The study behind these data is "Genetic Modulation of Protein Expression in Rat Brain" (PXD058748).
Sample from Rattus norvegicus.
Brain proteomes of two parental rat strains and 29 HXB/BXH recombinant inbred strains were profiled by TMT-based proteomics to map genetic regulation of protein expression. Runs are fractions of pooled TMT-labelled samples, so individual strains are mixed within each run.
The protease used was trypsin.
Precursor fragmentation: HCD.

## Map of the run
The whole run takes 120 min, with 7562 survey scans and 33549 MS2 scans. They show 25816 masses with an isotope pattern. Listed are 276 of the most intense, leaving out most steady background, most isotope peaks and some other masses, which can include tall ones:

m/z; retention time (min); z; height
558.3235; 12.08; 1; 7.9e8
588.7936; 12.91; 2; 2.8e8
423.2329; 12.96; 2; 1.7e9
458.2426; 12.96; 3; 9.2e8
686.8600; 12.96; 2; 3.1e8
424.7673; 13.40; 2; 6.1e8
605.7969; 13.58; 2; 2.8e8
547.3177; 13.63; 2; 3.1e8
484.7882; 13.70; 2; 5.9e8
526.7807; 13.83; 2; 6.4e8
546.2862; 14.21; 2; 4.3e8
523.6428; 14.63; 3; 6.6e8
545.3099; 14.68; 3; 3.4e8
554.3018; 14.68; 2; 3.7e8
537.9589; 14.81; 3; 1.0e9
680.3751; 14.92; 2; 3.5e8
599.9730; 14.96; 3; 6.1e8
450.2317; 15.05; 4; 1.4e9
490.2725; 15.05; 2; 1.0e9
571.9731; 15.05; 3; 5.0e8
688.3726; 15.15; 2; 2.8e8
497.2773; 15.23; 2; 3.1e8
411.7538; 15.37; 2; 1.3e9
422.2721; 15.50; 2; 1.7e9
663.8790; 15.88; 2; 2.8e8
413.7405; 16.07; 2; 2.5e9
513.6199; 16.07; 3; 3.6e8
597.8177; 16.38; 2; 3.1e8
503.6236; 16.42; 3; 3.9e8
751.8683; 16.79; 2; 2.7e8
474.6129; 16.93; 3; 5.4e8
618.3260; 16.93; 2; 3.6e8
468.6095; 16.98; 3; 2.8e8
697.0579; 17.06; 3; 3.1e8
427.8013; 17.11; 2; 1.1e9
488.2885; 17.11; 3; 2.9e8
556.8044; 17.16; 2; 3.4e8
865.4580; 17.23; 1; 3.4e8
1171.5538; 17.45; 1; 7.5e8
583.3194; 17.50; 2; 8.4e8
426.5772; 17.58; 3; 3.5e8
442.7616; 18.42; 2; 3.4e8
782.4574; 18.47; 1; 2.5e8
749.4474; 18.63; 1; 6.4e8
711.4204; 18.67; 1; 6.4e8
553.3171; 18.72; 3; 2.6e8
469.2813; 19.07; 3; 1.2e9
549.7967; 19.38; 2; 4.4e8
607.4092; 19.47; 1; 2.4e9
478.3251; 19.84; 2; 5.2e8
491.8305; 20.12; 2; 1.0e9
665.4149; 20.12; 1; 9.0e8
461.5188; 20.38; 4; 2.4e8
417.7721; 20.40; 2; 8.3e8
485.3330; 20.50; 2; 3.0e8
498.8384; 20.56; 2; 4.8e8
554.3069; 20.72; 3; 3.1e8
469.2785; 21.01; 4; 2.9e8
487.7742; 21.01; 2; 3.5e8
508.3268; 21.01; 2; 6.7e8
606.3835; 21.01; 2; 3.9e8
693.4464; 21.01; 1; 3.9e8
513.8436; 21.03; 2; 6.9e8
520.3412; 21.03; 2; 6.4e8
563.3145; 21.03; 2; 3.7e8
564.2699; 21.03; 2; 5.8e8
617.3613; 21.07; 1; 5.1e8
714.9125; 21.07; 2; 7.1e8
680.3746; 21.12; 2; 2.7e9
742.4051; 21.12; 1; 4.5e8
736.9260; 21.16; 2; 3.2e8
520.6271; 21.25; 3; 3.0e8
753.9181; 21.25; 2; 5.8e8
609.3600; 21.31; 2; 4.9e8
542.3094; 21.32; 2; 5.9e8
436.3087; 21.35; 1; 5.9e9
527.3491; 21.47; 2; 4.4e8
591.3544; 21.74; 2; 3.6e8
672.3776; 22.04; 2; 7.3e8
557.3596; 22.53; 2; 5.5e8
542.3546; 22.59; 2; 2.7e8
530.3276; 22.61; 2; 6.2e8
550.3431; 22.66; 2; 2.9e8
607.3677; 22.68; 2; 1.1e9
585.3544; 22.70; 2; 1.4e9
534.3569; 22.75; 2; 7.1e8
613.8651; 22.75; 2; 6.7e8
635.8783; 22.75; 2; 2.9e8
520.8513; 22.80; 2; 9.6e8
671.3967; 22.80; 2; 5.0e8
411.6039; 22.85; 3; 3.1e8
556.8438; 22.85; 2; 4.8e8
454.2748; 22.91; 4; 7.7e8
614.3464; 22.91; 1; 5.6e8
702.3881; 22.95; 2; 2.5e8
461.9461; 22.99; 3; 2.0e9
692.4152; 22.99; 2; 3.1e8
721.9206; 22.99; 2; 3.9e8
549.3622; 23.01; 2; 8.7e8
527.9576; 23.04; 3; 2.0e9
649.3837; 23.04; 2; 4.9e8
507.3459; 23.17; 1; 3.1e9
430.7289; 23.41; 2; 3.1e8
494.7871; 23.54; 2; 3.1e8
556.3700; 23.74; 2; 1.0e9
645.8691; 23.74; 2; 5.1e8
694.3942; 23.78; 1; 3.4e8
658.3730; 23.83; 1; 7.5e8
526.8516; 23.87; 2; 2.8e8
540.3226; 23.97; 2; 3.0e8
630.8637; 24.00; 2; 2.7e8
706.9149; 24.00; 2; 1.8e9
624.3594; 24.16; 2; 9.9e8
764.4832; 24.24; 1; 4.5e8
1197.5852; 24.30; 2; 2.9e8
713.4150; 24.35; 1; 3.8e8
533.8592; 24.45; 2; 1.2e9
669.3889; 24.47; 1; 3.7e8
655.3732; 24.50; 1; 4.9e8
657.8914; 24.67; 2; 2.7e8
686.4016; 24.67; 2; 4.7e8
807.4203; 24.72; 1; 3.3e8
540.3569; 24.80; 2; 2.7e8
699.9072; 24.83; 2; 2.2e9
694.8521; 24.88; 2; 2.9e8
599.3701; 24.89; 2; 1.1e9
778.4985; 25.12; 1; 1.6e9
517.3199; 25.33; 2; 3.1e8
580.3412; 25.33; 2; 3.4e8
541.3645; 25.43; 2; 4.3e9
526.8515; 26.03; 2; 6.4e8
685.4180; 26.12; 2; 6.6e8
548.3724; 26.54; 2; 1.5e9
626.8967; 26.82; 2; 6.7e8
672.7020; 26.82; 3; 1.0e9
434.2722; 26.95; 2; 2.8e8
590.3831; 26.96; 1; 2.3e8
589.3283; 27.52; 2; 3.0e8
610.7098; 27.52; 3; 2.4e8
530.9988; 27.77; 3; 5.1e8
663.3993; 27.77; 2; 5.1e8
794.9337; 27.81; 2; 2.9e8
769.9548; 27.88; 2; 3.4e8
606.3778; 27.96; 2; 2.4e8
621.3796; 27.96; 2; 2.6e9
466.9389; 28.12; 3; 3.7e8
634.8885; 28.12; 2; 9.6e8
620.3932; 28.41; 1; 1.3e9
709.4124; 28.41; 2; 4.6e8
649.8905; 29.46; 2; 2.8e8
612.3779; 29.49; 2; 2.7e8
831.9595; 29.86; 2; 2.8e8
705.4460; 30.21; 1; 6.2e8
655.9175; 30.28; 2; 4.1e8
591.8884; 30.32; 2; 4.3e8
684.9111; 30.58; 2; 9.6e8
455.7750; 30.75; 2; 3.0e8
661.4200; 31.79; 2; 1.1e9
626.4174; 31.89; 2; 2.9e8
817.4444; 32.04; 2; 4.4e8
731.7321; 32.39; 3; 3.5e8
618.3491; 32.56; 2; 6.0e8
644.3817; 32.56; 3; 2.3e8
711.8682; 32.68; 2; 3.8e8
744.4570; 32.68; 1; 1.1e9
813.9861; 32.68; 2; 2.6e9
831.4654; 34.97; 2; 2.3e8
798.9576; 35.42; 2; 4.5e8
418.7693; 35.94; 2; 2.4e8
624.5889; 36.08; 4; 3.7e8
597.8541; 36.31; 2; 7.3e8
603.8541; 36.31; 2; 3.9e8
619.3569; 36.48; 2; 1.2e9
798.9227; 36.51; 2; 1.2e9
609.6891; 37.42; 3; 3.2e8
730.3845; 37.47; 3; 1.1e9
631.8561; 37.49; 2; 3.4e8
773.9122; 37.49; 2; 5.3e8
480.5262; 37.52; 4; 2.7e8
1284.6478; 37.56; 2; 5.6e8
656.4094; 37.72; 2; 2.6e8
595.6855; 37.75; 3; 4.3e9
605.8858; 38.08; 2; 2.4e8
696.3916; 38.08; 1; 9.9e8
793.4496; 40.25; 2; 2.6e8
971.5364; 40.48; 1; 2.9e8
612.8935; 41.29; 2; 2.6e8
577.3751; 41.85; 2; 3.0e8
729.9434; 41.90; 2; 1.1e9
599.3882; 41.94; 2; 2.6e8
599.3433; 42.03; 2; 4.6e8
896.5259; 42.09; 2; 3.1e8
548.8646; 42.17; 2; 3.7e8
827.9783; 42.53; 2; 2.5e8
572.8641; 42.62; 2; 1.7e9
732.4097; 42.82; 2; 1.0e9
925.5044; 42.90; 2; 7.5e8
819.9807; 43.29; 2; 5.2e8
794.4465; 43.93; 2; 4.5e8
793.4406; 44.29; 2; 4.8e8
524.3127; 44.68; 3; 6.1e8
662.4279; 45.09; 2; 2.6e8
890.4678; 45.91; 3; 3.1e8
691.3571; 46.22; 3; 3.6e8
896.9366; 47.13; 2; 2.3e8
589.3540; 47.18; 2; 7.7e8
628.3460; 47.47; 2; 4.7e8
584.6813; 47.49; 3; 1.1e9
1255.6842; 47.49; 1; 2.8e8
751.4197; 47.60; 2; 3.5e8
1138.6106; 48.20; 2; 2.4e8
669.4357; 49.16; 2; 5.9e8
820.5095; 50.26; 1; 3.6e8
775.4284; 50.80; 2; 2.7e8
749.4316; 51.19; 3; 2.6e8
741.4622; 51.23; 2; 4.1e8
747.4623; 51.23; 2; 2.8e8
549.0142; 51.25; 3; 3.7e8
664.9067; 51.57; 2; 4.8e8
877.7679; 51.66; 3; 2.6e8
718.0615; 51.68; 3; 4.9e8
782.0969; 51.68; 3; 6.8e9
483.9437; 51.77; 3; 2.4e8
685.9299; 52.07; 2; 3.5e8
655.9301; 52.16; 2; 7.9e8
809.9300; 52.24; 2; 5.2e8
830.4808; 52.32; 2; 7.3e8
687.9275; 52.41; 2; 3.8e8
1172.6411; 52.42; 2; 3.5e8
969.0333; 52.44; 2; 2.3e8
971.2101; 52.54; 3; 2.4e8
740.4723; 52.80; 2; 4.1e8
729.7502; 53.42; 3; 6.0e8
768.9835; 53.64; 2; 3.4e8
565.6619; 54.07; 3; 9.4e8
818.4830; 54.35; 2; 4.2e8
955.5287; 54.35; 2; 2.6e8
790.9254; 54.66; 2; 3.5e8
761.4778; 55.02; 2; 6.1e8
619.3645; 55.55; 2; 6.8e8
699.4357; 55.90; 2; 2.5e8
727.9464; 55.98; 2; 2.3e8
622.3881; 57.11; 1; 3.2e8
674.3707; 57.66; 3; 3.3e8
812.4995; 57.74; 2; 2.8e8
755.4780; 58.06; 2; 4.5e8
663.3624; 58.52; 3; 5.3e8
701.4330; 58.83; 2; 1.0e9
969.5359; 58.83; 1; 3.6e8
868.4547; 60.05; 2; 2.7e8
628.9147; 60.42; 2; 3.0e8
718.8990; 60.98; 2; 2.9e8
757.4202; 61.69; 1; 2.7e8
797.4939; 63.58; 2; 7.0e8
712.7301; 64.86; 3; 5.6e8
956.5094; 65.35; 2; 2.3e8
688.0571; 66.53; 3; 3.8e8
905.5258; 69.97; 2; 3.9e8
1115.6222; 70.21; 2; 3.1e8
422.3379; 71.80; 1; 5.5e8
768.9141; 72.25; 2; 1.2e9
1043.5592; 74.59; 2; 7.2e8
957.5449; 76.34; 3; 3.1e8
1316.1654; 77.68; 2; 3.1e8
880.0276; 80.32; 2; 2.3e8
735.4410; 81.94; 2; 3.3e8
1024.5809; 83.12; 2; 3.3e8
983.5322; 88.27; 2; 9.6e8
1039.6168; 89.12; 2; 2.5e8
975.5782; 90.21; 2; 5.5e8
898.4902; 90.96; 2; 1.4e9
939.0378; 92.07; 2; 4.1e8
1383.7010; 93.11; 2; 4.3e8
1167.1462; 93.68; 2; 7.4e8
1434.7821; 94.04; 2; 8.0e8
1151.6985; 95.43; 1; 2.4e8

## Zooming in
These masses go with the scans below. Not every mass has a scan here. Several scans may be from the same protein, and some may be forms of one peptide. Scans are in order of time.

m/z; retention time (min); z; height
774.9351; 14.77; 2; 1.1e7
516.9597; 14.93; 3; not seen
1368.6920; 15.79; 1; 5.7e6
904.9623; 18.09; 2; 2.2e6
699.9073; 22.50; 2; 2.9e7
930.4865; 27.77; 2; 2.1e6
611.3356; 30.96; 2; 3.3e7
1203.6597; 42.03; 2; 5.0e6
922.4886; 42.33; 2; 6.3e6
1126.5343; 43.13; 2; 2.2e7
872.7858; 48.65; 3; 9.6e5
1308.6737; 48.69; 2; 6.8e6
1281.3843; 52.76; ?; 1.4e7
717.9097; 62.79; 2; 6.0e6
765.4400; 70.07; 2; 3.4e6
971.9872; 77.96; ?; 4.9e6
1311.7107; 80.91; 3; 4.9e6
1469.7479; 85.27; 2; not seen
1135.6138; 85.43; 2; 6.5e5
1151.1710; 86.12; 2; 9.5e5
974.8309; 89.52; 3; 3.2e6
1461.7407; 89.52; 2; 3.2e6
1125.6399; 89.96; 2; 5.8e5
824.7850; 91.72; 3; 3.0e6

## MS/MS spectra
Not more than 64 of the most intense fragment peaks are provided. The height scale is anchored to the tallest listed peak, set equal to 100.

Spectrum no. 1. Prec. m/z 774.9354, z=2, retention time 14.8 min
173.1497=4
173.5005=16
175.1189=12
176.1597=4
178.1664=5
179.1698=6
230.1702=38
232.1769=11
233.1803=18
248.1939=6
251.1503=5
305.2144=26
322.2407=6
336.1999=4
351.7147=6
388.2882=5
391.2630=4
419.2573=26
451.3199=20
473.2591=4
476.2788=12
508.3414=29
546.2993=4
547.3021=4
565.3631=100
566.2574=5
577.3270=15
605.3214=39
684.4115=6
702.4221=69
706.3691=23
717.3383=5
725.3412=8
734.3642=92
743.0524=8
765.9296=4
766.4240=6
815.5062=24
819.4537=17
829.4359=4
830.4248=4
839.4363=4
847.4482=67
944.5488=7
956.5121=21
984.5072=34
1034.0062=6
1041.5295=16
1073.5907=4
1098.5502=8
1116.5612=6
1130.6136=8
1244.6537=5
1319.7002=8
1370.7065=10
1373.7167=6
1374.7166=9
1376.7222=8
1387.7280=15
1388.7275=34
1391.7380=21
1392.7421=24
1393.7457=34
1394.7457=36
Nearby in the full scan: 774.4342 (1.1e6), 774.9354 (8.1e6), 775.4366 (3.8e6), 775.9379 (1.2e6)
Assignment: (tmtpro)-NGEELHGGK(tmtpro) (very high, 99%)
Fragment matches:
251.1503,internal LH
305.2144,whole tag
351.7147,y4^2
391.2630,a1
419.2573,b1
451.3199,y1
476.2788,b2
508.3414,y2
565.3631,y3
577.3270,a3
605.3214,b3
684.4115,y4-H2O
702.4221,y4
706.3691,a4
717.3383,b4-NH3
734.3642,b4
765.9296,parent-H2O^2
766.4240,parent-NH3^2
815.5062,y5
819.4537,a5
829.4359,b5-H2O
830.4248,b5-NH3
847.4482,b5
944.5488,y6
956.5121,a6
984.5072,b6
1041.5295,b7
1073.5907,y7
1098.5502,b8
1130.6136,y8

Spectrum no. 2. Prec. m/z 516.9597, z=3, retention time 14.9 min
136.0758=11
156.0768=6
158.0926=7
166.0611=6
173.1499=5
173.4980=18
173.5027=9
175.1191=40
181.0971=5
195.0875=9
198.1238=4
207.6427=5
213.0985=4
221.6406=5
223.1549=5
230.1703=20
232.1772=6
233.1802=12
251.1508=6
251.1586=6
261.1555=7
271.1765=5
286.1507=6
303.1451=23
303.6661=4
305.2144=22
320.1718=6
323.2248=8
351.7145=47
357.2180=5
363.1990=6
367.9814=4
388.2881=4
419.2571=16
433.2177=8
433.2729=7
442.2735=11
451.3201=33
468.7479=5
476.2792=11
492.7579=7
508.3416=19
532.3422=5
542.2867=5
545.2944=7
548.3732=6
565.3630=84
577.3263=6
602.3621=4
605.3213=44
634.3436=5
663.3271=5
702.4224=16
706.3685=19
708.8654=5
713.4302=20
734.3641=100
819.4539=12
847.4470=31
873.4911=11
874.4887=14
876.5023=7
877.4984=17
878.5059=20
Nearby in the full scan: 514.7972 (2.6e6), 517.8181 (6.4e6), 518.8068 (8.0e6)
The same neutral mass as scan 1, at another charge and at about the same time. The peaks in common include scan 1's b3, b4, b5, y1, y2, y3, y4 and y4^2.
Assignment: (tmtpro)-NGEELHGGK(tmtpro) (very high, 99%)
Fragment matches:
195.0875,internal HG
223.1549,internal LH-CO
251.1508,internal LH
305.2144,whole tag
351.7145,y4^2
419.2571,b1
451.3201,y1
476.2792,b2
492.7579,b6^2
508.3416,y2
565.3630,y3
577.3263,a3
605.3213,b3
702.4224,y4
706.3685,a4
734.3641,b4
819.4539,a5
847.4470,b5

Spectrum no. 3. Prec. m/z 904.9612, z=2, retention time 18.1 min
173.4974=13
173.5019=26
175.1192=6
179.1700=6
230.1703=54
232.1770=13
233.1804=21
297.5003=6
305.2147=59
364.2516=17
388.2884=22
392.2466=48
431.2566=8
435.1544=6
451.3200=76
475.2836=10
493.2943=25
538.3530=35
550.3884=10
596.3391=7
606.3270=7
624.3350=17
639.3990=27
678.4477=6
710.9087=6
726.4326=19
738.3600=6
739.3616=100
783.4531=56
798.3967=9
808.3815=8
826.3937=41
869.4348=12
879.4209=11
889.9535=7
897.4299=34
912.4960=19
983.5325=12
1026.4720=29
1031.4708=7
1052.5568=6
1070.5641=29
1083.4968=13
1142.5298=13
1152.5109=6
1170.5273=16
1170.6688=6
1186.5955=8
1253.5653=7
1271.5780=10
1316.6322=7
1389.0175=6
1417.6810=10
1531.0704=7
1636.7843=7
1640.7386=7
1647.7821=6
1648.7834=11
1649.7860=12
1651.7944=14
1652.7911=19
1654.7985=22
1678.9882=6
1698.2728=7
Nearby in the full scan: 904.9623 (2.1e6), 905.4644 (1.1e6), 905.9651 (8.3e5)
Assignment: (tmtpro)-STMDSAEGSTSK(tmtpro) (very high, 99%)
Fragment matches:
305.2147,whole tag
364.2516,a1
392.2466,b1
435.1544,internal TMDS
451.3200,y1
475.2836,b2-H2O
493.2943,b2
538.3530,y2
596.3391,a3
606.3270,b3-H2O
624.3350,b3
639.3990,y3
726.4326,y4
739.3616,b4
783.4531,y5
798.3967,a5
808.3815,b5-H2O
826.3937,b5
869.4348,a6
879.4209,b6-H2O
897.4299,b6
912.4960,y6
983.5325,y7
1026.4720,b7
1052.5568,y8-H2O
1070.5641,y8
1083.4968,b8
1142.5298,a9
1152.5109,b9-H2O
1170.5273,b9
1253.5653,b10-H2O
1271.5780,b10
1316.6322,y10
1417.6810,y11

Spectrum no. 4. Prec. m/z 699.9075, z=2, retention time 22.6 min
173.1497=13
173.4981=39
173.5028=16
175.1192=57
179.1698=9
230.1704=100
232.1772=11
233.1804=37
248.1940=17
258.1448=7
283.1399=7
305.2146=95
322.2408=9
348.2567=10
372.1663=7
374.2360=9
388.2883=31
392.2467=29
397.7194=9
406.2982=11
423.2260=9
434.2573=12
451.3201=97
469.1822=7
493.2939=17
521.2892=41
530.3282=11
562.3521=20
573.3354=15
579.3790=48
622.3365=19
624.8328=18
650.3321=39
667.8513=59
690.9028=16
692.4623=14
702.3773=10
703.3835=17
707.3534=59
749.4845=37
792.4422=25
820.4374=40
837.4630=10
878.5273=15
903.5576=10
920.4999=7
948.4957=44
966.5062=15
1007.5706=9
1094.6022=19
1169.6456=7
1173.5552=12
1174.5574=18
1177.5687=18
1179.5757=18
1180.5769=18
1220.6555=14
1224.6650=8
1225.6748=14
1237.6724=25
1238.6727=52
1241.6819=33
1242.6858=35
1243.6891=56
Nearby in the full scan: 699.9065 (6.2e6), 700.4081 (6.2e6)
Assignment: (tmtpro)-SEEGLQK(tmtpro) (very high, 99%)
Fragment matches:
305.2146,whole tag
392.2467,b1
451.3201,y1
493.2939,a2
521.2892,b2
562.3521,y2-NH3
579.3790,y2
622.3365,a3
650.3321,b3
690.9028,parent-H2O^2
692.4623,y3
707.3534,b4
749.4845,y4
792.4422,a5
820.4374,b5
878.5273,y5
920.4999,a6
948.4957,b6
1007.5706,y6

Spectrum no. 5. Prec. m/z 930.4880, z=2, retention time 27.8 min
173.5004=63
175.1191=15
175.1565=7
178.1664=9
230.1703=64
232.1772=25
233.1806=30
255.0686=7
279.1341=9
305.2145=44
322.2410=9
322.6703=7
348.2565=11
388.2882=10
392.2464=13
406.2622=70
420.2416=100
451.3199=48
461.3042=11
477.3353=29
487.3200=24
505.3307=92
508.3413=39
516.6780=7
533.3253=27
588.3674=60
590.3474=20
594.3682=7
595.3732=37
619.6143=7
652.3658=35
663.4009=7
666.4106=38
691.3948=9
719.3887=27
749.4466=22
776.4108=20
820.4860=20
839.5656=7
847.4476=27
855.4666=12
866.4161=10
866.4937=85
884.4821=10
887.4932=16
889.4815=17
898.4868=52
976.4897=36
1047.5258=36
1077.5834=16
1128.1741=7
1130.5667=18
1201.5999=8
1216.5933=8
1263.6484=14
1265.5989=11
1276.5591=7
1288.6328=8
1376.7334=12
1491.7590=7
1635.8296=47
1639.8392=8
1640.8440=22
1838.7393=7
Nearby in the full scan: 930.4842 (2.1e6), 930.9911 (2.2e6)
Assignment: (tmtpro)-DLGEGAEAM(ox)ASGK(tmtpro) (very high, 99%)
Fragment matches:
305.2145,whole tag
392.2464,a1
420.2416,b1
451.3199,y1
505.3307,a2
508.3413,y2
533.3253,b2
590.3474,b3
595.3732,y3
666.4106,y4
691.3948,a4
719.3887,b4
749.4466,y5-CH4SO
776.4108,b5
820.4860,y6-CH4SO
847.4476,b6
884.4821,y6
898.4868,parent-CH4SO^2
976.4897,b7
1047.5258,b8
1077.5834,y9-CH4SO
1130.5667,b9-CH4SO
1201.5999,b10-CH4SO
1263.6484,y11-CH4SO
1265.5989,b10
1288.6328,b11-CH4SO
1376.7334,y12-CH4SO

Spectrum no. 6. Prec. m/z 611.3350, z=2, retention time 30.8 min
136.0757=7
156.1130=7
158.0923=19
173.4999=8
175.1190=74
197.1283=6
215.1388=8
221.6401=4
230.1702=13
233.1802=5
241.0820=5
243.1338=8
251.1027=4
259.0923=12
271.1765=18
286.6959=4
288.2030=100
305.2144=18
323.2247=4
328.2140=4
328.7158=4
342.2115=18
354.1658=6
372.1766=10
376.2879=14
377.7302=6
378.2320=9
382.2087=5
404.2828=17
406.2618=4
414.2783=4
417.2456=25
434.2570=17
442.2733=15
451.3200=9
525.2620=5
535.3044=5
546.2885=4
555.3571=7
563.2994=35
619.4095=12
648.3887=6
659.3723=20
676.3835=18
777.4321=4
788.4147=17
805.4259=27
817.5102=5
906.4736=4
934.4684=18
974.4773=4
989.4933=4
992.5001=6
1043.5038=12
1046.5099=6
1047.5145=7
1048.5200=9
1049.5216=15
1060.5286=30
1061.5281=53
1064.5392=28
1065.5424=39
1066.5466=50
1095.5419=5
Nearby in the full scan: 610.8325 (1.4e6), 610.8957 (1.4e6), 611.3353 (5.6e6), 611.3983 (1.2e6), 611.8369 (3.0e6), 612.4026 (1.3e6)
Assignment: (tmtpro)-EEIEELR (moderate, 75%); else (tmtpro)-EELEEIR (very low, 10%); else (tmtpro)-EELEELR (very low, 10%)
The sequence fits with Ile and with Leu.
Fragment matches for the first candidate:
158.0923,y1-NH3
175.1190,y1
215.1388,internal EI-CO
241.0820,internal EE-H2O
243.1338,internal EI
259.0923,internal EE
271.1765,y2-NH3
288.2030,y2
305.2144,whole tag
354.1658,internal EIE-H2O
372.1766,internal EIE
406.2618,a1
417.2456,y3
434.2570,b1
535.3044,a2
546.2885,y4
563.2994,b2
648.3887,a3
659.3723,y5
676.3835,b3
777.4321,a4
788.4147,y6
805.4259,b4
906.4736,a5
934.4684,b5

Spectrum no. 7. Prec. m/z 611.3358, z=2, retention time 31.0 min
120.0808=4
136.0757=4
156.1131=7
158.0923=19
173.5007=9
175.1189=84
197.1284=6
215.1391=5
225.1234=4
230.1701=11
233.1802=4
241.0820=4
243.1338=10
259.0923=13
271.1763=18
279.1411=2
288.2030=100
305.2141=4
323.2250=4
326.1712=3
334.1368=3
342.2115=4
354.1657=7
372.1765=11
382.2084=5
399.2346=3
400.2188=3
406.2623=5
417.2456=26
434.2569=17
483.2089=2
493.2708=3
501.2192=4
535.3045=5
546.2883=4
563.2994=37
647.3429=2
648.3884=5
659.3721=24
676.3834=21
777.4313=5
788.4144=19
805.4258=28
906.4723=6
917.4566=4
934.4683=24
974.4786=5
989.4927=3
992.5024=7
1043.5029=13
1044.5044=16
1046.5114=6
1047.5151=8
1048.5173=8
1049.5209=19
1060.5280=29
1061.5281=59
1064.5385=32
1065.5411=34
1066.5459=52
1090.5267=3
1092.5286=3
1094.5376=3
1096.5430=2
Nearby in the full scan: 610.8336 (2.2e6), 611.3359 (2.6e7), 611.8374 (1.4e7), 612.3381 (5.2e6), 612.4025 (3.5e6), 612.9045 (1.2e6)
Assignment: (tmtpro)-EEIEELR (moderate, 75%); else (tmtpro)-EELEEIR (very low, 10%); else (tmtpro)-EELEELR (very low, 10%)
The sequence fits with Ile and with Leu.
Fragment matches for the first candidate:
158.0923,y1-NH3
175.1189,y1
215.1391,internal EI-CO
225.1234,internal EI-H2O
241.0820,internal EE-H2O
243.1338,internal EI
259.0923,internal EE
271.1763,y2-NH3
288.2030,y2
305.2141,whole tag
354.1657,internal EIE-H2O
372.1765,internal EIE
399.2346,y3-H2O
400.2188,y3-NH3
406.2623,a1
417.2456,y3
434.2569,b1
501.2192,internal EIEE
535.3045,a2
546.2883,y4
563.2994,b2
648.3884,a3
659.3721,y5
676.3834,b3
777.4313,a4
788.4144,y6
805.4258,b4
906.4723,a5
934.4683,b5

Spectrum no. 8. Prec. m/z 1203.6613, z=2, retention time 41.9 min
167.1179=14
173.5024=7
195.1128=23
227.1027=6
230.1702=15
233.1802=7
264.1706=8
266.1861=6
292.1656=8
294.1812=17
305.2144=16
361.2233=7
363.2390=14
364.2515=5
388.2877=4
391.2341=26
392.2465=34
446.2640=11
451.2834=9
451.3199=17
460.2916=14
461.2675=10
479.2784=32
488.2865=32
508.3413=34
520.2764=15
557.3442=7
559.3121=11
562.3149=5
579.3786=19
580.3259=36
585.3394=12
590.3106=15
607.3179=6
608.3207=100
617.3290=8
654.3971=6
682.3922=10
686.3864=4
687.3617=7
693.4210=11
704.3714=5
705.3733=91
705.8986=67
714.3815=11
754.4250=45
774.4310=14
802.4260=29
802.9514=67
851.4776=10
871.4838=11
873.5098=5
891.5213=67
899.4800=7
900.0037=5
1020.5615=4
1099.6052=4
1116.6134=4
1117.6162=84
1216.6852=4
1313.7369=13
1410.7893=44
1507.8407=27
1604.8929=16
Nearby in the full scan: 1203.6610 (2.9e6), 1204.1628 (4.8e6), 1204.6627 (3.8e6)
Assignment: (tmtpro)-SSEPPPPPPVPEPTNAGK(tmtpro) (very high, 99%)
Fragment matches:
167.1179,internal PP-CO
195.1128,internal PP
227.1027,internal EP
292.1656,internal PPP
294.1812,internal PPV
305.2144,whole tag
364.2515,a1
391.2341,internal PPPV
392.2465,b1
451.2834,a2
451.3199,y1
461.2675,b2-H2O
479.2784,b2
488.2865,internal PPPPV
508.3413,y2
520.2764,internal PPVPE
579.3786,y3
580.3259,a3
585.3394,internal PPPPPV
590.3106,b3-H2O
608.3207,b3
617.3290,internal PPPVPE
687.3617,b4-H2O
693.4210,y4
705.3733,b4
705.8986,y11^2
754.4250,y12^2
774.4310,a5
802.4260,b5
802.9514,y13^2
851.4776,y14^2
871.4838,a6
873.5098,y6-H2O
891.5213,y6
899.4800,b6
900.0037,y15^2
1020.5615,y7
1099.6052,y8-H2O
1117.6162,y8
1216.6852,y9
1313.7369,y10
1410.7893,y11
1507.8407,y12
1604.8929,y13

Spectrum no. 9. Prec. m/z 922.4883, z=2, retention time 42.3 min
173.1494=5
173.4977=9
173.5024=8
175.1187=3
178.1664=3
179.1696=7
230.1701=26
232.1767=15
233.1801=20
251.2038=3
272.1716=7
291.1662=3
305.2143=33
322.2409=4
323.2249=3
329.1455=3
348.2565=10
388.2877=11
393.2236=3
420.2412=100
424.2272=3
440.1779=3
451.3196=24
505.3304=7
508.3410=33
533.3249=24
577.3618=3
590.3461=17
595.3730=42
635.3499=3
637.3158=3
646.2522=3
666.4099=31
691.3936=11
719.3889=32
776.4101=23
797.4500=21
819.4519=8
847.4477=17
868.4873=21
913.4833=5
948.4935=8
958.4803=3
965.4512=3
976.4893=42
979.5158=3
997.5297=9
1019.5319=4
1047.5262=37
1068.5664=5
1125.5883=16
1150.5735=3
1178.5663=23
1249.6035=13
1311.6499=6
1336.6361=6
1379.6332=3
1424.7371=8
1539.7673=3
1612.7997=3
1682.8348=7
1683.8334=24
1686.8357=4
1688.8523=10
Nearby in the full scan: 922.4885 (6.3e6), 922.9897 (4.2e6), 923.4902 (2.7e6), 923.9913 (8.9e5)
Against scan 5, the neutral mass is about 16.00 Da lighter. The peaks in common include that scan's b5, b6, b7, b8, y1, y2, y3 and y4. Shifted by that mass: scan 5's b10 to 1249.6035, y6 to 868.4873.
Assignment: (tmtpro)-DLGEGAEAMASGK(tmtpro) (very high, 99%)
Fragment matches:
305.2143,whole tag
329.1455,internal GAEA
420.2412,b1
451.3196,y1
505.3304,a2
508.3410,y2
533.3249,b2
577.3618,y3-H2O
590.3461,b3
595.3730,y3
666.4099,y4
691.3936,a4
719.3889,b4
776.4101,b5
797.4500,y5
819.4519,a6
847.4477,b6
868.4873,y6
913.4833,parent-H2O^2
948.4935,a7
958.4803,b7-H2O
976.4893,b7
979.5158,y7-H2O
997.5297,y7
1019.5319,a8
1047.5262,b8
1068.5664,y8
1125.5883,y9
1150.5735,a9
1178.5663,b9
1249.6035,b10
1311.6499,y11
1336.6361,b11
1424.7371,y12

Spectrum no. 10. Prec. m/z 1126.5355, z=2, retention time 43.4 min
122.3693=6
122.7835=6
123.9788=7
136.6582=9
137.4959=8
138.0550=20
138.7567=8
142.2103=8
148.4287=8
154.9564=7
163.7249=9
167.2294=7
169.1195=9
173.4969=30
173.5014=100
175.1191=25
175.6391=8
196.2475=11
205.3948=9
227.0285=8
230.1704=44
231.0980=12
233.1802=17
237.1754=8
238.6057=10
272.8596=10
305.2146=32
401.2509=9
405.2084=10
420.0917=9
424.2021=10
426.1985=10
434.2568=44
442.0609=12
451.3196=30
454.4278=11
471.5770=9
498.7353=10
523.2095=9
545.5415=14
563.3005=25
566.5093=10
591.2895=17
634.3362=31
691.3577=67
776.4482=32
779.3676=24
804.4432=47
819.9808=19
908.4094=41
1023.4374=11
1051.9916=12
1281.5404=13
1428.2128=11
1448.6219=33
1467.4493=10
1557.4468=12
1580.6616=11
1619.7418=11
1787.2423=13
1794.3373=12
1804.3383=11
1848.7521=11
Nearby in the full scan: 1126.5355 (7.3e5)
Assignment: (tmtpro)-EEAGLPAAGEDETSWTER (very high, 99%)
Fragment matches:
175.1191,y1
305.2146,whole tag
405.2084,y3
426.1985,internal PAAGE
434.2568,b1
563.3005,b2
591.2895,y4
634.3362,b3
691.3577,b4
776.4482,a5
779.3676,y6
804.4432,b5
908.4094,y7
1023.4374,y8
1448.6219,y13

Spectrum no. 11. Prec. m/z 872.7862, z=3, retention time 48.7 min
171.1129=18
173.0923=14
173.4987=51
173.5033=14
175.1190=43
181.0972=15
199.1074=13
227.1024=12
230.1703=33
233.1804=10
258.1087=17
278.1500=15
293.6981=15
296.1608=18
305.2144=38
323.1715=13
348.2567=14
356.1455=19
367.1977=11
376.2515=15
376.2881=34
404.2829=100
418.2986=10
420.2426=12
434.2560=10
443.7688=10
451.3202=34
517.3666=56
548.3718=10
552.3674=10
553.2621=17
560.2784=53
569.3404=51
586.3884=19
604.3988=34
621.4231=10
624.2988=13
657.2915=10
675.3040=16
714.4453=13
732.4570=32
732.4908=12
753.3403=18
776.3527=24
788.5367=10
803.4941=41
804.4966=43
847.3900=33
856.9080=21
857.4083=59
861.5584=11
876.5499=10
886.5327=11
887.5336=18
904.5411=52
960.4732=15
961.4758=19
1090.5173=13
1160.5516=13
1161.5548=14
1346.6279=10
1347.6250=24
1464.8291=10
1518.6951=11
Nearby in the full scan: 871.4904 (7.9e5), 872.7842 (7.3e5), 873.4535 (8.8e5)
Assignment: (tmtpro)-VLSQATPPTAGEAELATDQQER (very high, 99%)
Fragment matches:
171.1129,internal TP-CO
173.0923,internal AT
175.1190,y1
181.0972,internal TP-H2O
199.1074,internal TP
258.1087,internal QE
278.1500,internal TPP-H2O
296.1608,internal TPP
305.2144,whole tag
367.1977,internal ATPP
376.2881,a1
404.2829,b1
517.3666,b2
553.2621,internal PPTAGE
560.2784,y4
586.3884,b3-H2O
604.3988,b3
657.2915,y5-H2O
675.3040,y5
714.4453,b4-H2O
732.4570,b4
776.3527,y6
803.4941,b5
804.4966,b5 iso1
847.3900,y7
856.9080,y16^2
876.5499,a6
886.5327,b6-H2O
904.5411,b6
960.4732,y8
1160.5516,y10
1161.5548,y10 iso1
1346.6279,y12
1518.6951,y14

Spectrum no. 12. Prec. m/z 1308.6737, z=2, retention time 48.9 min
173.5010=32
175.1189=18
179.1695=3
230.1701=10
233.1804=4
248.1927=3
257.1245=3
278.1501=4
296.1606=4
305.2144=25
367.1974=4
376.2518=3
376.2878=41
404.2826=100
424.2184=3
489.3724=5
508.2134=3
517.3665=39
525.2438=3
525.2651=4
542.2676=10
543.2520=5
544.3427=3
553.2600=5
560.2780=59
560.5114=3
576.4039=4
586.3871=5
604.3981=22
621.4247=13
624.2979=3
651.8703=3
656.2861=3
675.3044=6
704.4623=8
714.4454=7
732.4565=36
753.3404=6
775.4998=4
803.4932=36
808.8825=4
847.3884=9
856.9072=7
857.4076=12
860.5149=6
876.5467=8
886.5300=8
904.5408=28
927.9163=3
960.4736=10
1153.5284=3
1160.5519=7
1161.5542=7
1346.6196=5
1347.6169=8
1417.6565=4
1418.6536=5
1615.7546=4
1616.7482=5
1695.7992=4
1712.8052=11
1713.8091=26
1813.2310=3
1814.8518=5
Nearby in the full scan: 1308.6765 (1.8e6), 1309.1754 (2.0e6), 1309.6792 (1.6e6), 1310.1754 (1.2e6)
Same neutral mass as scan 11, in a different charge state and at about the same time. Shared peaks include scan 11's y1, y4, y5, y7, y8, y10, y12 and y16^2.
Assignment: (tmtpro)-VLSQATPPTAGEAELATDQQER (very high, 99%)
Fragment matches:
175.1189,y1
257.1245,internal QQ
278.1501,internal TPP-H2O
296.1606,internal TPP
305.2144,whole tag
367.1974,internal ATPP
376.2878,a1
404.2826,b1
424.2184,internal PPTAG
489.3724,a2
517.3665,b2
542.2676,y4-H2O
543.2520,y4-NH3
553.2600,internal PPTAGE
560.2780,y4
576.4039,a3
586.3871,b3-H2O
604.3981,b3
675.3044,y5
704.4623,a4
714.4454,b4-H2O
732.4565,b4
775.4998,a5
803.4932,b5
847.3884,y7
856.9072,y16^2
857.4076,y16^2 iso1
876.5467,a6
886.5300,b6-H2O
904.5408,b6
960.4736,y8
1160.5519,y10
1161.5542,y10 iso1
1346.6196,y12
1417.6565,y13
1418.6536,y13 iso1
1615.7546,y15
1616.7482,y15 iso1
1712.8052,y16

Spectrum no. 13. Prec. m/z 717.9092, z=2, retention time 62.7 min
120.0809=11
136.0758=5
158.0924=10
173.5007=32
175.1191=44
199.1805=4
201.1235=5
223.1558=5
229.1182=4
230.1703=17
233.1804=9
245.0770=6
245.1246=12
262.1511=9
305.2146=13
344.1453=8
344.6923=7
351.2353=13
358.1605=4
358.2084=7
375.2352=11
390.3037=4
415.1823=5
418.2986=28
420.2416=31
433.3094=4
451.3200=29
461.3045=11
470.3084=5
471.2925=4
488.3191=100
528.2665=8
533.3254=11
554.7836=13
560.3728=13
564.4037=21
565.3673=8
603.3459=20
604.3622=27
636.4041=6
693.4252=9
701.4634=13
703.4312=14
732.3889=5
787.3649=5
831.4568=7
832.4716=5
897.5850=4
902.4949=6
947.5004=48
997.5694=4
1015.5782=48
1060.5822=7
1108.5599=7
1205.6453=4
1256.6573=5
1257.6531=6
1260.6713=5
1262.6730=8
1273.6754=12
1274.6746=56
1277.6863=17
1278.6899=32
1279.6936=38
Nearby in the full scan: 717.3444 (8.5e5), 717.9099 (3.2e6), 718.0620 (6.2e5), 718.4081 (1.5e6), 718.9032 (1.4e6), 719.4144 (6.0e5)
Assignment: (tmtpro)-DLAVEDIISR (very high, 99%)
Fragment matches:
158.0924,y1-NH3
175.1191,y1
201.1235,internal IS
229.1182,internal VE
245.0770,internal ED
245.1246,y2-NH3
262.1511,y2
305.2146,whole tag
344.1453,internal VED
358.1605,internal EDI
358.2084,y3-NH3
375.2352,y3
415.1823,internal AVED
420.2416,b1
470.3084,y4-H2O
471.2925,y4-NH3
488.3191,y4
533.3254,b2
603.3459,y5
604.3622,b3
703.4312,b4
732.3889,y6
831.4568,y7
832.4716,b5
902.4949,y8
947.5004,b6
997.5694,y9-H2O
1015.5782,y9
1060.5822,b7

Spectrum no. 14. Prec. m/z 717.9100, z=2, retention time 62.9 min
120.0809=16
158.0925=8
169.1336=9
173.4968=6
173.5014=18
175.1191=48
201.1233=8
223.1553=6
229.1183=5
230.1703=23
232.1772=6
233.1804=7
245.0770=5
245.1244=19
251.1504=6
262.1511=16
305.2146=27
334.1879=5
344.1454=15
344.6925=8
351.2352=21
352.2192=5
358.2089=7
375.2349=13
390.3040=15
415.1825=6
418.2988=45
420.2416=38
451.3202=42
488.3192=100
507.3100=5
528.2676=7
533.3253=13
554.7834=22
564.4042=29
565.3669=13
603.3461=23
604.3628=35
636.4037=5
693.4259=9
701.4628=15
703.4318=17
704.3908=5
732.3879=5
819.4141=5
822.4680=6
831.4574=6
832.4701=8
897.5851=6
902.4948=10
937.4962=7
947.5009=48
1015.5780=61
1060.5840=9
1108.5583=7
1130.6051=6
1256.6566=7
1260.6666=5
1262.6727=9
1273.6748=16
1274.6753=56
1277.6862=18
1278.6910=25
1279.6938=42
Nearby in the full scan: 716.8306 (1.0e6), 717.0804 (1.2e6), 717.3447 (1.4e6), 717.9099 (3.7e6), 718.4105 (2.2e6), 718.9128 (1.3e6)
Same precursor as scan 13 and at about the same time. Shared peaks include scan 13's y2, y3, y4, y5, y6, y7, y8 and y9.
Assignment: (tmtpro)-DLAVEDIISR (very high, 99%)
Fragment matches:
158.0925,y1-NH3
175.1191,y1
201.1233,internal IS
229.1183,internal VE
245.0770,internal ED
245.1244,y2-NH3
262.1511,y2
305.2146,whole tag
344.1454,internal VED
358.2089,y3-NH3
375.2349,y3
415.1825,internal AVED
420.2416,b1
488.3192,y4
533.3253,b2
603.3461,y5
604.3628,b3
703.4318,b4
732.3879,y6
831.4574,y7
832.4701,b5
902.4948,y8
947.5009,b6
1015.5780,y9
1060.5840,b7

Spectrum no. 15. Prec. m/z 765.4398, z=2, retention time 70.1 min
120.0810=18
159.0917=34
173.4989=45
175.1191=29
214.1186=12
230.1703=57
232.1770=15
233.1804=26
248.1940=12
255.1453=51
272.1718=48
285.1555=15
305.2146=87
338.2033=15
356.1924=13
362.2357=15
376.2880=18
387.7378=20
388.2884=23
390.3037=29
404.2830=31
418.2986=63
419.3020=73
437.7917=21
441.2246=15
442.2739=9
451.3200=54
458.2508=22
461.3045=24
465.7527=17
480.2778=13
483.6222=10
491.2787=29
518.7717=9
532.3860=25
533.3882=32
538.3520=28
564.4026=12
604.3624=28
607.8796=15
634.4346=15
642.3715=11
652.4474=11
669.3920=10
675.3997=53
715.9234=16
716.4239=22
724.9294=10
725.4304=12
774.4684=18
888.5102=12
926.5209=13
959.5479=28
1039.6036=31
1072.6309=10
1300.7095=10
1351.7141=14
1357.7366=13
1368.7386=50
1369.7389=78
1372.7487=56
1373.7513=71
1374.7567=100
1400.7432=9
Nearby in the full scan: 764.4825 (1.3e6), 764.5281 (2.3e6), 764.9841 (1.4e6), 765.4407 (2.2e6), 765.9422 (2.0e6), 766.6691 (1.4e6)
Assignment: (tmtpro)-GEIAVNALWPR (very high, 99%)
Fragment matches:
159.0917,imm. W
175.1191,y1
255.1453,y2-NH3
272.1718,y2
285.1555,internal AVN
305.2146,whole tag
356.1924,internal AVNA
362.2357,b1
441.2246,y3-NH3
458.2508,y3
491.2787,b2
604.3624,b3
642.3715,y5
675.3997,b4
774.4684,b5
888.5102,b6
926.5209,y8
959.5479,b7
1039.6036,y9
1072.6309,b8

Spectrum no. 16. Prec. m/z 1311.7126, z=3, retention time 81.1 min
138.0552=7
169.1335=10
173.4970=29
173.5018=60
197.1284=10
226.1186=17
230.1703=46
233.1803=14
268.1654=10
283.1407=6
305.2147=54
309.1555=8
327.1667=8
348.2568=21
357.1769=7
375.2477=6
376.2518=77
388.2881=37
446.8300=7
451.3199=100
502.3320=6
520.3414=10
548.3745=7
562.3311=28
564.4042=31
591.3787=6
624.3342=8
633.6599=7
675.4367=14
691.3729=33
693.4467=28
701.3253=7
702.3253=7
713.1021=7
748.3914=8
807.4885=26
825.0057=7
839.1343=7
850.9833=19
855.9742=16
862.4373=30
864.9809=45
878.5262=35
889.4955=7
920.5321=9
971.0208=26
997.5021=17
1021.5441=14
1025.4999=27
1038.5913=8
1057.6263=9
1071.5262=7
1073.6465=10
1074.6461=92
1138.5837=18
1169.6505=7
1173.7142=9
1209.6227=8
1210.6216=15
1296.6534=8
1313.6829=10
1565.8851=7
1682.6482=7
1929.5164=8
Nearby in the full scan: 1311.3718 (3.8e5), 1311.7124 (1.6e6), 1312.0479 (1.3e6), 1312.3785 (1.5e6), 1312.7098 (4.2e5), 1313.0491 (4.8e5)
Assignment: (tmtpro)-AWEGNYLASK(tmtpro)PDTPQTSGTFVPVANELK(tmtpro) (very high, 99%)
Fragment matches:
169.1335,internal VP-CO
197.1284,internal VP
226.1186,internal PQ
268.1654,internal PVA
305.2147,whole tag
309.1555,internal TPQ-H2O
327.1667,internal TPQ
348.2568,a1
357.1769,internal NEL
376.2518,b1
451.3199,y1
502.3320,internal SK(tmtpro)-H2O
520.3414,internal SK(tmtpro)
562.3311,b2
564.4042,y2
591.3787,internal ASK(tmtpro)
624.3342,internal PVANEL
675.4367,y3-H2O
691.3729,b3
693.4467,y3
748.3914,b4
807.4885,y4
855.9742,b10-H2O^2
862.4373,b5
864.9809,b10^2
878.5262,y5
971.0208,b12^2
997.5021,a6
1021.5441,b13^2
1025.4999,b6
1057.6263,y7-NH3
1074.6461,y7
1138.5837,b7
1173.7142,y8
1209.6227,b8
1296.6534,b9
1565.8851,y12

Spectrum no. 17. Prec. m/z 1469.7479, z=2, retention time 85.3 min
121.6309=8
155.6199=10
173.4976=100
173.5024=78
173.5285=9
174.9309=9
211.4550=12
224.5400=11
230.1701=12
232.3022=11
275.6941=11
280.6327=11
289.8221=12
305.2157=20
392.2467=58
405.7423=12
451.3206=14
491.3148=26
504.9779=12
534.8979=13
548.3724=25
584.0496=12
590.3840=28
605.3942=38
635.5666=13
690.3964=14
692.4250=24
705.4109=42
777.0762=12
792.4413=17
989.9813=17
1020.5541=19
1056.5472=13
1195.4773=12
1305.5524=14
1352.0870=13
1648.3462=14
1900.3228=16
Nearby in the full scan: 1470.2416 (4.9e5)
Assignment: (tmtpro)-SVVDSLDIESM(ox)TIEDEYSGPK(tmtpro) (high, 90%)
Fragment matches:
305.2157,whole tag
392.2467,b1
451.3206,y1
491.3148,b2
548.3724,y2
590.3840,b3
605.3942,y3
692.4250,y4
705.4109,b4
792.4413,b5
1020.5541,b7

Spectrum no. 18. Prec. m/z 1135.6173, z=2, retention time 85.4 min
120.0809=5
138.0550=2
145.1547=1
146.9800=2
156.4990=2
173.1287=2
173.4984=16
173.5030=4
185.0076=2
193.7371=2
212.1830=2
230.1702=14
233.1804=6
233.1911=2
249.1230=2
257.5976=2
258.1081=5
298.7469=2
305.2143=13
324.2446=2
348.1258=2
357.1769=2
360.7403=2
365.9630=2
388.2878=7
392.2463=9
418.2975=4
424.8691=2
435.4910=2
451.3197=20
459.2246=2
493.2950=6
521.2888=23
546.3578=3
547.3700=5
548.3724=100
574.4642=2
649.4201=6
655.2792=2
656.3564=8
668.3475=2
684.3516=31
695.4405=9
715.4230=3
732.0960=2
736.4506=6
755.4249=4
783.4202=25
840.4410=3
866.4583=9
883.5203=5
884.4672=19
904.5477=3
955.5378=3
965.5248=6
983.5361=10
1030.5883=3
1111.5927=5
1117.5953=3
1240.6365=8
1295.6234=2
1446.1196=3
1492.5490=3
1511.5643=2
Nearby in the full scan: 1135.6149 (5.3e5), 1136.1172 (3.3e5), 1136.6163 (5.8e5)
Assignment: (tmtpro)-SEYVTVQEFFSTPK(tmtpro) (very high, 99%)
Fragment matches:
120.0809,imm. F
258.1081,internal QE
305.2143,whole tag
357.1769,internal VQE
392.2463,b1
451.3197,y1
493.2950,a2
521.2888,b2
548.3724,y2
649.4201,y3
656.3564,a3
684.3516,b3
736.4506,y4
755.4249,a4
783.4202,b4
866.4583,b5-H2O
883.5203,y5
884.4672,b5
955.5378,a6
965.5248,b6-H2O
983.5361,b6
1030.5883,y6
1111.5927,b7
1240.6365,b8

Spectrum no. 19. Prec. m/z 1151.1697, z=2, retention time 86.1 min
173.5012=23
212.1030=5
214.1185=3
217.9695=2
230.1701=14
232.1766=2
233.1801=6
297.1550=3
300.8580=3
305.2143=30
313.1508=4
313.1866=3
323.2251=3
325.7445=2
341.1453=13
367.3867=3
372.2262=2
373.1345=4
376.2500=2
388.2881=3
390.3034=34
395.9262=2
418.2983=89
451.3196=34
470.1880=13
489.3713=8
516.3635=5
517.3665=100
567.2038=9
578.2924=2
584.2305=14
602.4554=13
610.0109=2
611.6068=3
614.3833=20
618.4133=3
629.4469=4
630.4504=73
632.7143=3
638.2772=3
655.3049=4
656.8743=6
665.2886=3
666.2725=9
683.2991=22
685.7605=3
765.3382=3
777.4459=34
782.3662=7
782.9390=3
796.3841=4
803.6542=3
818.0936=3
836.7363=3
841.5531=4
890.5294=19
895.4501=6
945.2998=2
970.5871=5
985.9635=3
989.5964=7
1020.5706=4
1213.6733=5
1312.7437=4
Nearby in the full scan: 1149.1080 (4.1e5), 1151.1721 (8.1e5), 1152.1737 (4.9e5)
Assignment: (tmtpro)-IVIPNEENVVIYYK(tmtpro) (very high, 99%)
Fragment matches:
212.1030,internal PN
214.1185,internal NV
305.2143,whole tag
313.1866,internal NVV
341.1453,internal PNE
373.1345,internal NEE
390.3034,a1
418.2983,b1
451.3196,y1
470.1880,internal PNEE
489.3713,a2
517.3665,b2
584.2305,internal PNEEN
602.4554,a3
614.3833,y2
630.4504,b3
683.2991,internal PNEENV
777.4459,y3
841.5531,b5
890.5294,y4
970.5871,b6
989.5964,y5
1213.6733,b8
1312.7437,b9

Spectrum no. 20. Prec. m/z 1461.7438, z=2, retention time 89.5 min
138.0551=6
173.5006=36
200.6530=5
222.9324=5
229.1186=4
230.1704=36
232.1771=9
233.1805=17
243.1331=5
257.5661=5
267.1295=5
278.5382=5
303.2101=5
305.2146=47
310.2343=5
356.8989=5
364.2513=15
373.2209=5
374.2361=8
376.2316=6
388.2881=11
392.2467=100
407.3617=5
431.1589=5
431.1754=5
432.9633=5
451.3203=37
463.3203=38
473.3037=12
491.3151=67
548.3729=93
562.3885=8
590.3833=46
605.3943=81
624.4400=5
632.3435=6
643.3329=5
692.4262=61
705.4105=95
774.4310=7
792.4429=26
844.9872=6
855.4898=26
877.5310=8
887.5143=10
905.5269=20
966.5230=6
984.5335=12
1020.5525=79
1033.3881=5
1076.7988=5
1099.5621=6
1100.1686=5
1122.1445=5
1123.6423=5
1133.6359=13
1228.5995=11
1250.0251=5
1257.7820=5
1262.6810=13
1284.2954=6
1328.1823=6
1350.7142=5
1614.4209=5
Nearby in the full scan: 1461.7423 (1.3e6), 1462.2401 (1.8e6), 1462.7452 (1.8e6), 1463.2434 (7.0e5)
Relative to scan 17, this peptide measures about 16.01 Da lighter. Recurring here: scan 17's b3, b4, b5, b7, y1, y2, y3 and y4.
Assignment: (tmtpro)-SVVDSLDIESMTIEDEYSGPK(tmtpro) (very high, 99%)
Fragment matches:
229.1186,internal LD
243.1331,internal IE
305.2146,whole tag
364.2513,a1
392.2467,b1
431.1754,internal DSLD
451.3203,y1
463.3203,a2
473.3037,b2-H2O
491.3151,b2
548.3729,y2
562.3885,a3
590.3833,b3
605.3943,y3
692.4262,y4
705.4105,b4
774.4310,b5-H2O
792.4429,b5
855.4898,y5
877.5310,a6
887.5143,b6-H2O
905.5269,b6
966.5230,y6-H2O
984.5335,y6
1020.5525,b7
1099.5621,y7
1133.6359,b8
1228.5995,y8
1262.6810,b9

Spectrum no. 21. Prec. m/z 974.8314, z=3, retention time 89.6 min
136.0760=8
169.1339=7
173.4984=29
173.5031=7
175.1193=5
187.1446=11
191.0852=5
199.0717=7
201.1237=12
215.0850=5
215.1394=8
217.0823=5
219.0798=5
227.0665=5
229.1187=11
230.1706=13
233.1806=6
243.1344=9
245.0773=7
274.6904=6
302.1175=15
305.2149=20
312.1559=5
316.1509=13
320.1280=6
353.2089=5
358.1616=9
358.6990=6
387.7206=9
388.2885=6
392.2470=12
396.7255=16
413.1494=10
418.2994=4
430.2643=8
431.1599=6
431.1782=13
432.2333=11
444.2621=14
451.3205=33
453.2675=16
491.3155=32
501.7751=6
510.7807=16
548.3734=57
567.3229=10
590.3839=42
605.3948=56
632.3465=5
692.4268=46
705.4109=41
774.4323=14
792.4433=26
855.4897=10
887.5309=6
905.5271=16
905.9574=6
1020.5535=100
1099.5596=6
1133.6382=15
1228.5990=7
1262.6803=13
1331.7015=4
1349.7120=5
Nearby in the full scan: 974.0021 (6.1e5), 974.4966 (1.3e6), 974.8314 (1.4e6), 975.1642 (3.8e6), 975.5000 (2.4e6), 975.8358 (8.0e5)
The same neutral mass as scan 20, in a different charge state and at about the same time. The peaks in common include that scan's b9, y1, y2, y3, y4, y5, y7 and y8.
Assignment: (tmtpro)-SVVDSLDIESMTIEDEYSGPK(tmtpro) (very high, 99%)
Fragment matches:
136.0760,imm. Y
187.1446,internal TI-CO
191.0852,internal SM-CO
199.0717,internal ES-H2O
201.1237,internal SL
215.1394,internal TI
217.0823,internal ES
219.0798,internal SM
227.0665,internal ED-H2O
229.1187,internal LD
243.1344,internal IE
245.0773,internal ED
274.6904,y2^2
302.1175,internal SMT-H2O
305.2149,whole tag
316.1509,internal DSL
320.1280,internal SMT
358.1616,internal DIE
392.2470,b1
431.1782,internal DSLD
451.3205,y1
491.3155,b2
548.3734,y2
590.3839,b3
605.3948,y3
692.4268,y4
705.4109,b4
774.4323,b5-H2O
792.4433,b5
855.4897,y5
905.5271,b6
1020.5535,b7
1099.5596,y7
1133.6382,b8
1228.5990,y8
1262.6803,b9
1331.7015,b10-H2O
1349.7120,b10

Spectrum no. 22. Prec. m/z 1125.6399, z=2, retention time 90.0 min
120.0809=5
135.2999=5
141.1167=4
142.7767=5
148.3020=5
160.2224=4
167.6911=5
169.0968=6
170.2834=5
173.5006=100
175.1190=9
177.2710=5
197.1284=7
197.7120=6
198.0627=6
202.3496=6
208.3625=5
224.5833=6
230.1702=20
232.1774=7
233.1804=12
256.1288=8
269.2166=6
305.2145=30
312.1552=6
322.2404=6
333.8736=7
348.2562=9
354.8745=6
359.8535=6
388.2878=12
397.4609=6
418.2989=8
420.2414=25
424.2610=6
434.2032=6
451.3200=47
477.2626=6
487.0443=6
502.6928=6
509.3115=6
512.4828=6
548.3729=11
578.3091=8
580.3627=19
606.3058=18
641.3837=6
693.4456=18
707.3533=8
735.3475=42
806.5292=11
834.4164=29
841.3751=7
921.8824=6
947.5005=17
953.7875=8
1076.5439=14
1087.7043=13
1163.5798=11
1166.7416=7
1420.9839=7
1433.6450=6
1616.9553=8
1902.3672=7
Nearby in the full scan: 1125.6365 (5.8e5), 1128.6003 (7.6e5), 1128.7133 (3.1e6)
Assignment: (tmtpro)-DGEEVLESPALLLEK(tmtpro) (very high, 99%)
Fragment matches:
256.1288,internal SPA
305.2145,whole tag
420.2414,b1
451.3200,y1
477.2626,b2
578.3091,a3
580.3627,y2
606.3058,b3
693.4456,y3
707.3533,a4
735.3475,b4
806.5292,y4
834.4164,b5
947.5005,b6
1076.5439,b7
1087.7043,y7
1163.5798,b8

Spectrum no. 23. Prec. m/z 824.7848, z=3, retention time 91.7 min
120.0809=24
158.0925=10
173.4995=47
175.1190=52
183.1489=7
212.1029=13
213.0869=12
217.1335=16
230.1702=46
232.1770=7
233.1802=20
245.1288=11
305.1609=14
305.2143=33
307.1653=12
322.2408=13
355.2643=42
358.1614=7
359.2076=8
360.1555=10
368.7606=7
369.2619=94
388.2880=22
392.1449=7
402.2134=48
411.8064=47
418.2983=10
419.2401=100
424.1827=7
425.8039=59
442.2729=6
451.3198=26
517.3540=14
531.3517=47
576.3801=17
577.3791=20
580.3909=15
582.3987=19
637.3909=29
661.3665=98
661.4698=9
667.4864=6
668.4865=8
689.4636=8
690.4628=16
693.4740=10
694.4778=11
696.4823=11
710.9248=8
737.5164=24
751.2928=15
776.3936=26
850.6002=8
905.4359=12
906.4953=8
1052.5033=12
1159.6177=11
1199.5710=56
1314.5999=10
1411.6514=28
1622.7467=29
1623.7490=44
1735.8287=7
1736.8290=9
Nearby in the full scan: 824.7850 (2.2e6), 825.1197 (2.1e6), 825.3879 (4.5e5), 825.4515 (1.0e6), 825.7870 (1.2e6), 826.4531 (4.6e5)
Assignment: (tmtpro)-K(tmtpro)IPNPDFFEDLEPFR (very high, 99%)
Fragment matches:
120.0809,imm. F
158.0925,y1-NH3
175.1190,y1
212.1029,internal PN
213.0869,internal PD
217.1335,internal PF-CO
245.1288,internal PF
305.1609,y2-NH3
305.2143,whole tag
358.1614,internal EDL
360.1555,internal PDF
369.2619,b1^2
392.1449,internal FED
402.2134,y3-NH3
419.2401,y3
424.1827,internal PNPD
425.8039,b2^2
531.3517,b4^2
637.3909,b6^2
661.3665,y5
710.9248,b7^2
737.5164,b1
751.2928,internal PDFFED
776.3936,y6
850.6002,b2
905.4359,y7
906.4953,b10^2
1052.5033,y8
1199.5710,y9
1314.5999,y10
1411.6514,y11
1622.7467,y13
1623.7490,y13 iso1
1735.8287,y14
1736.8290,y14 iso1

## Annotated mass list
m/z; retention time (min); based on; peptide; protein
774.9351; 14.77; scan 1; (tmtpro)-NGEELHGGK(tmtpro); Vps35
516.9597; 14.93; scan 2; (tmtpro)-NGEELHGGK(tmtpro); Vps35
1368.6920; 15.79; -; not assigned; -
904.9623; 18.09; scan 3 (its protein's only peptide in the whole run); (tmtpro)-STMDSAEGSTSK(tmtpro); Ccdc88a (rests on one peptide)
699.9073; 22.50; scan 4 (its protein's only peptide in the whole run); (tmtpro)-SEEGLQK(tmtpro); Hsd11b1 (rests on one peptide)
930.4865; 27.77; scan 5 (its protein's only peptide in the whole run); (tmtpro)-DLGEGAEAM(ox)ASGK(tmtpro); Clic6 (rests on one peptide)
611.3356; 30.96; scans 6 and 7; (tmtpro)-EEIEELR (I or L uncertain); Uso1 (or a close relative)
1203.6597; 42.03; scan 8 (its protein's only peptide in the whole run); (tmtpro)-SSEPPPPPPVPEPTNAGK(tmtpro); Gtf2i (rests on one peptide)
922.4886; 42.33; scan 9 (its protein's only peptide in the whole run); (tmtpro)-DLGEGAEAMASGK(tmtpro); Clic6 (rests on one peptide)
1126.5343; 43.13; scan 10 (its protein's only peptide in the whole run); (tmtpro)-EEAGLPAAGEDETSWTER; Cspg5 (rests on one peptide)
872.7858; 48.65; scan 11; (tmtpro)-VLSQATPPTAGEAELATDQQER; Hspbp1
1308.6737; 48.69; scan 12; (tmtpro)-VLSQATPPTAGEAELATDQQER; Hspbp1
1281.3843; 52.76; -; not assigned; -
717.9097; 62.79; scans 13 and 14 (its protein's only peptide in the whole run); (tmtpro)-DLAVEDIISR; C8a (rests on one peptide)
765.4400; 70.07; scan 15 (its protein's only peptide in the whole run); (tmtpro)-GEIAVNALWPR; Hsdl2 (rests on one peptide)
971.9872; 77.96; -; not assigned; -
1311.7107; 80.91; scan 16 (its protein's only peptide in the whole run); (tmtpro)-AWEGNYLASK(tmtpro)PDTPQTSGTFVPVANELK(tmtpro); Myo1d (rests on one peptide)
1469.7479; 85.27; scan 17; (tmtpro)-SVVDSLDIESM(ox)TIEDEYSGPK(tmtpro); Ppp5c
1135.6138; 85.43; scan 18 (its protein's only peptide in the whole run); (tmtpro)-SEYVTVQEFFSTPK(tmtpro); Pecam1 (rests on one peptide)
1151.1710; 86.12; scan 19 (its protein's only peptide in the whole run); (tmtpro)-IVIPNEENVVIYYK(tmtpro); Mtrex (rests on one peptide)
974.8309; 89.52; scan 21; (tmtpro)-SVVDSLDIESMTIEDEYSGPK(tmtpro); Ppp5c
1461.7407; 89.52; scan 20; (tmtpro)-SVVDSLDIESMTIEDEYSGPK(tmtpro); Ppp5c
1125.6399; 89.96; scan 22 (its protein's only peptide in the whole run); (tmtpro)-DGEEVLESPALLLEK(tmtpro); Obsl1 (rests on one peptide)
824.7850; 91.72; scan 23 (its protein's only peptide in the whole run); (tmtpro)-K(tmtpro)IPNPDFFEDLEPFR; Canx (rests on one peptide)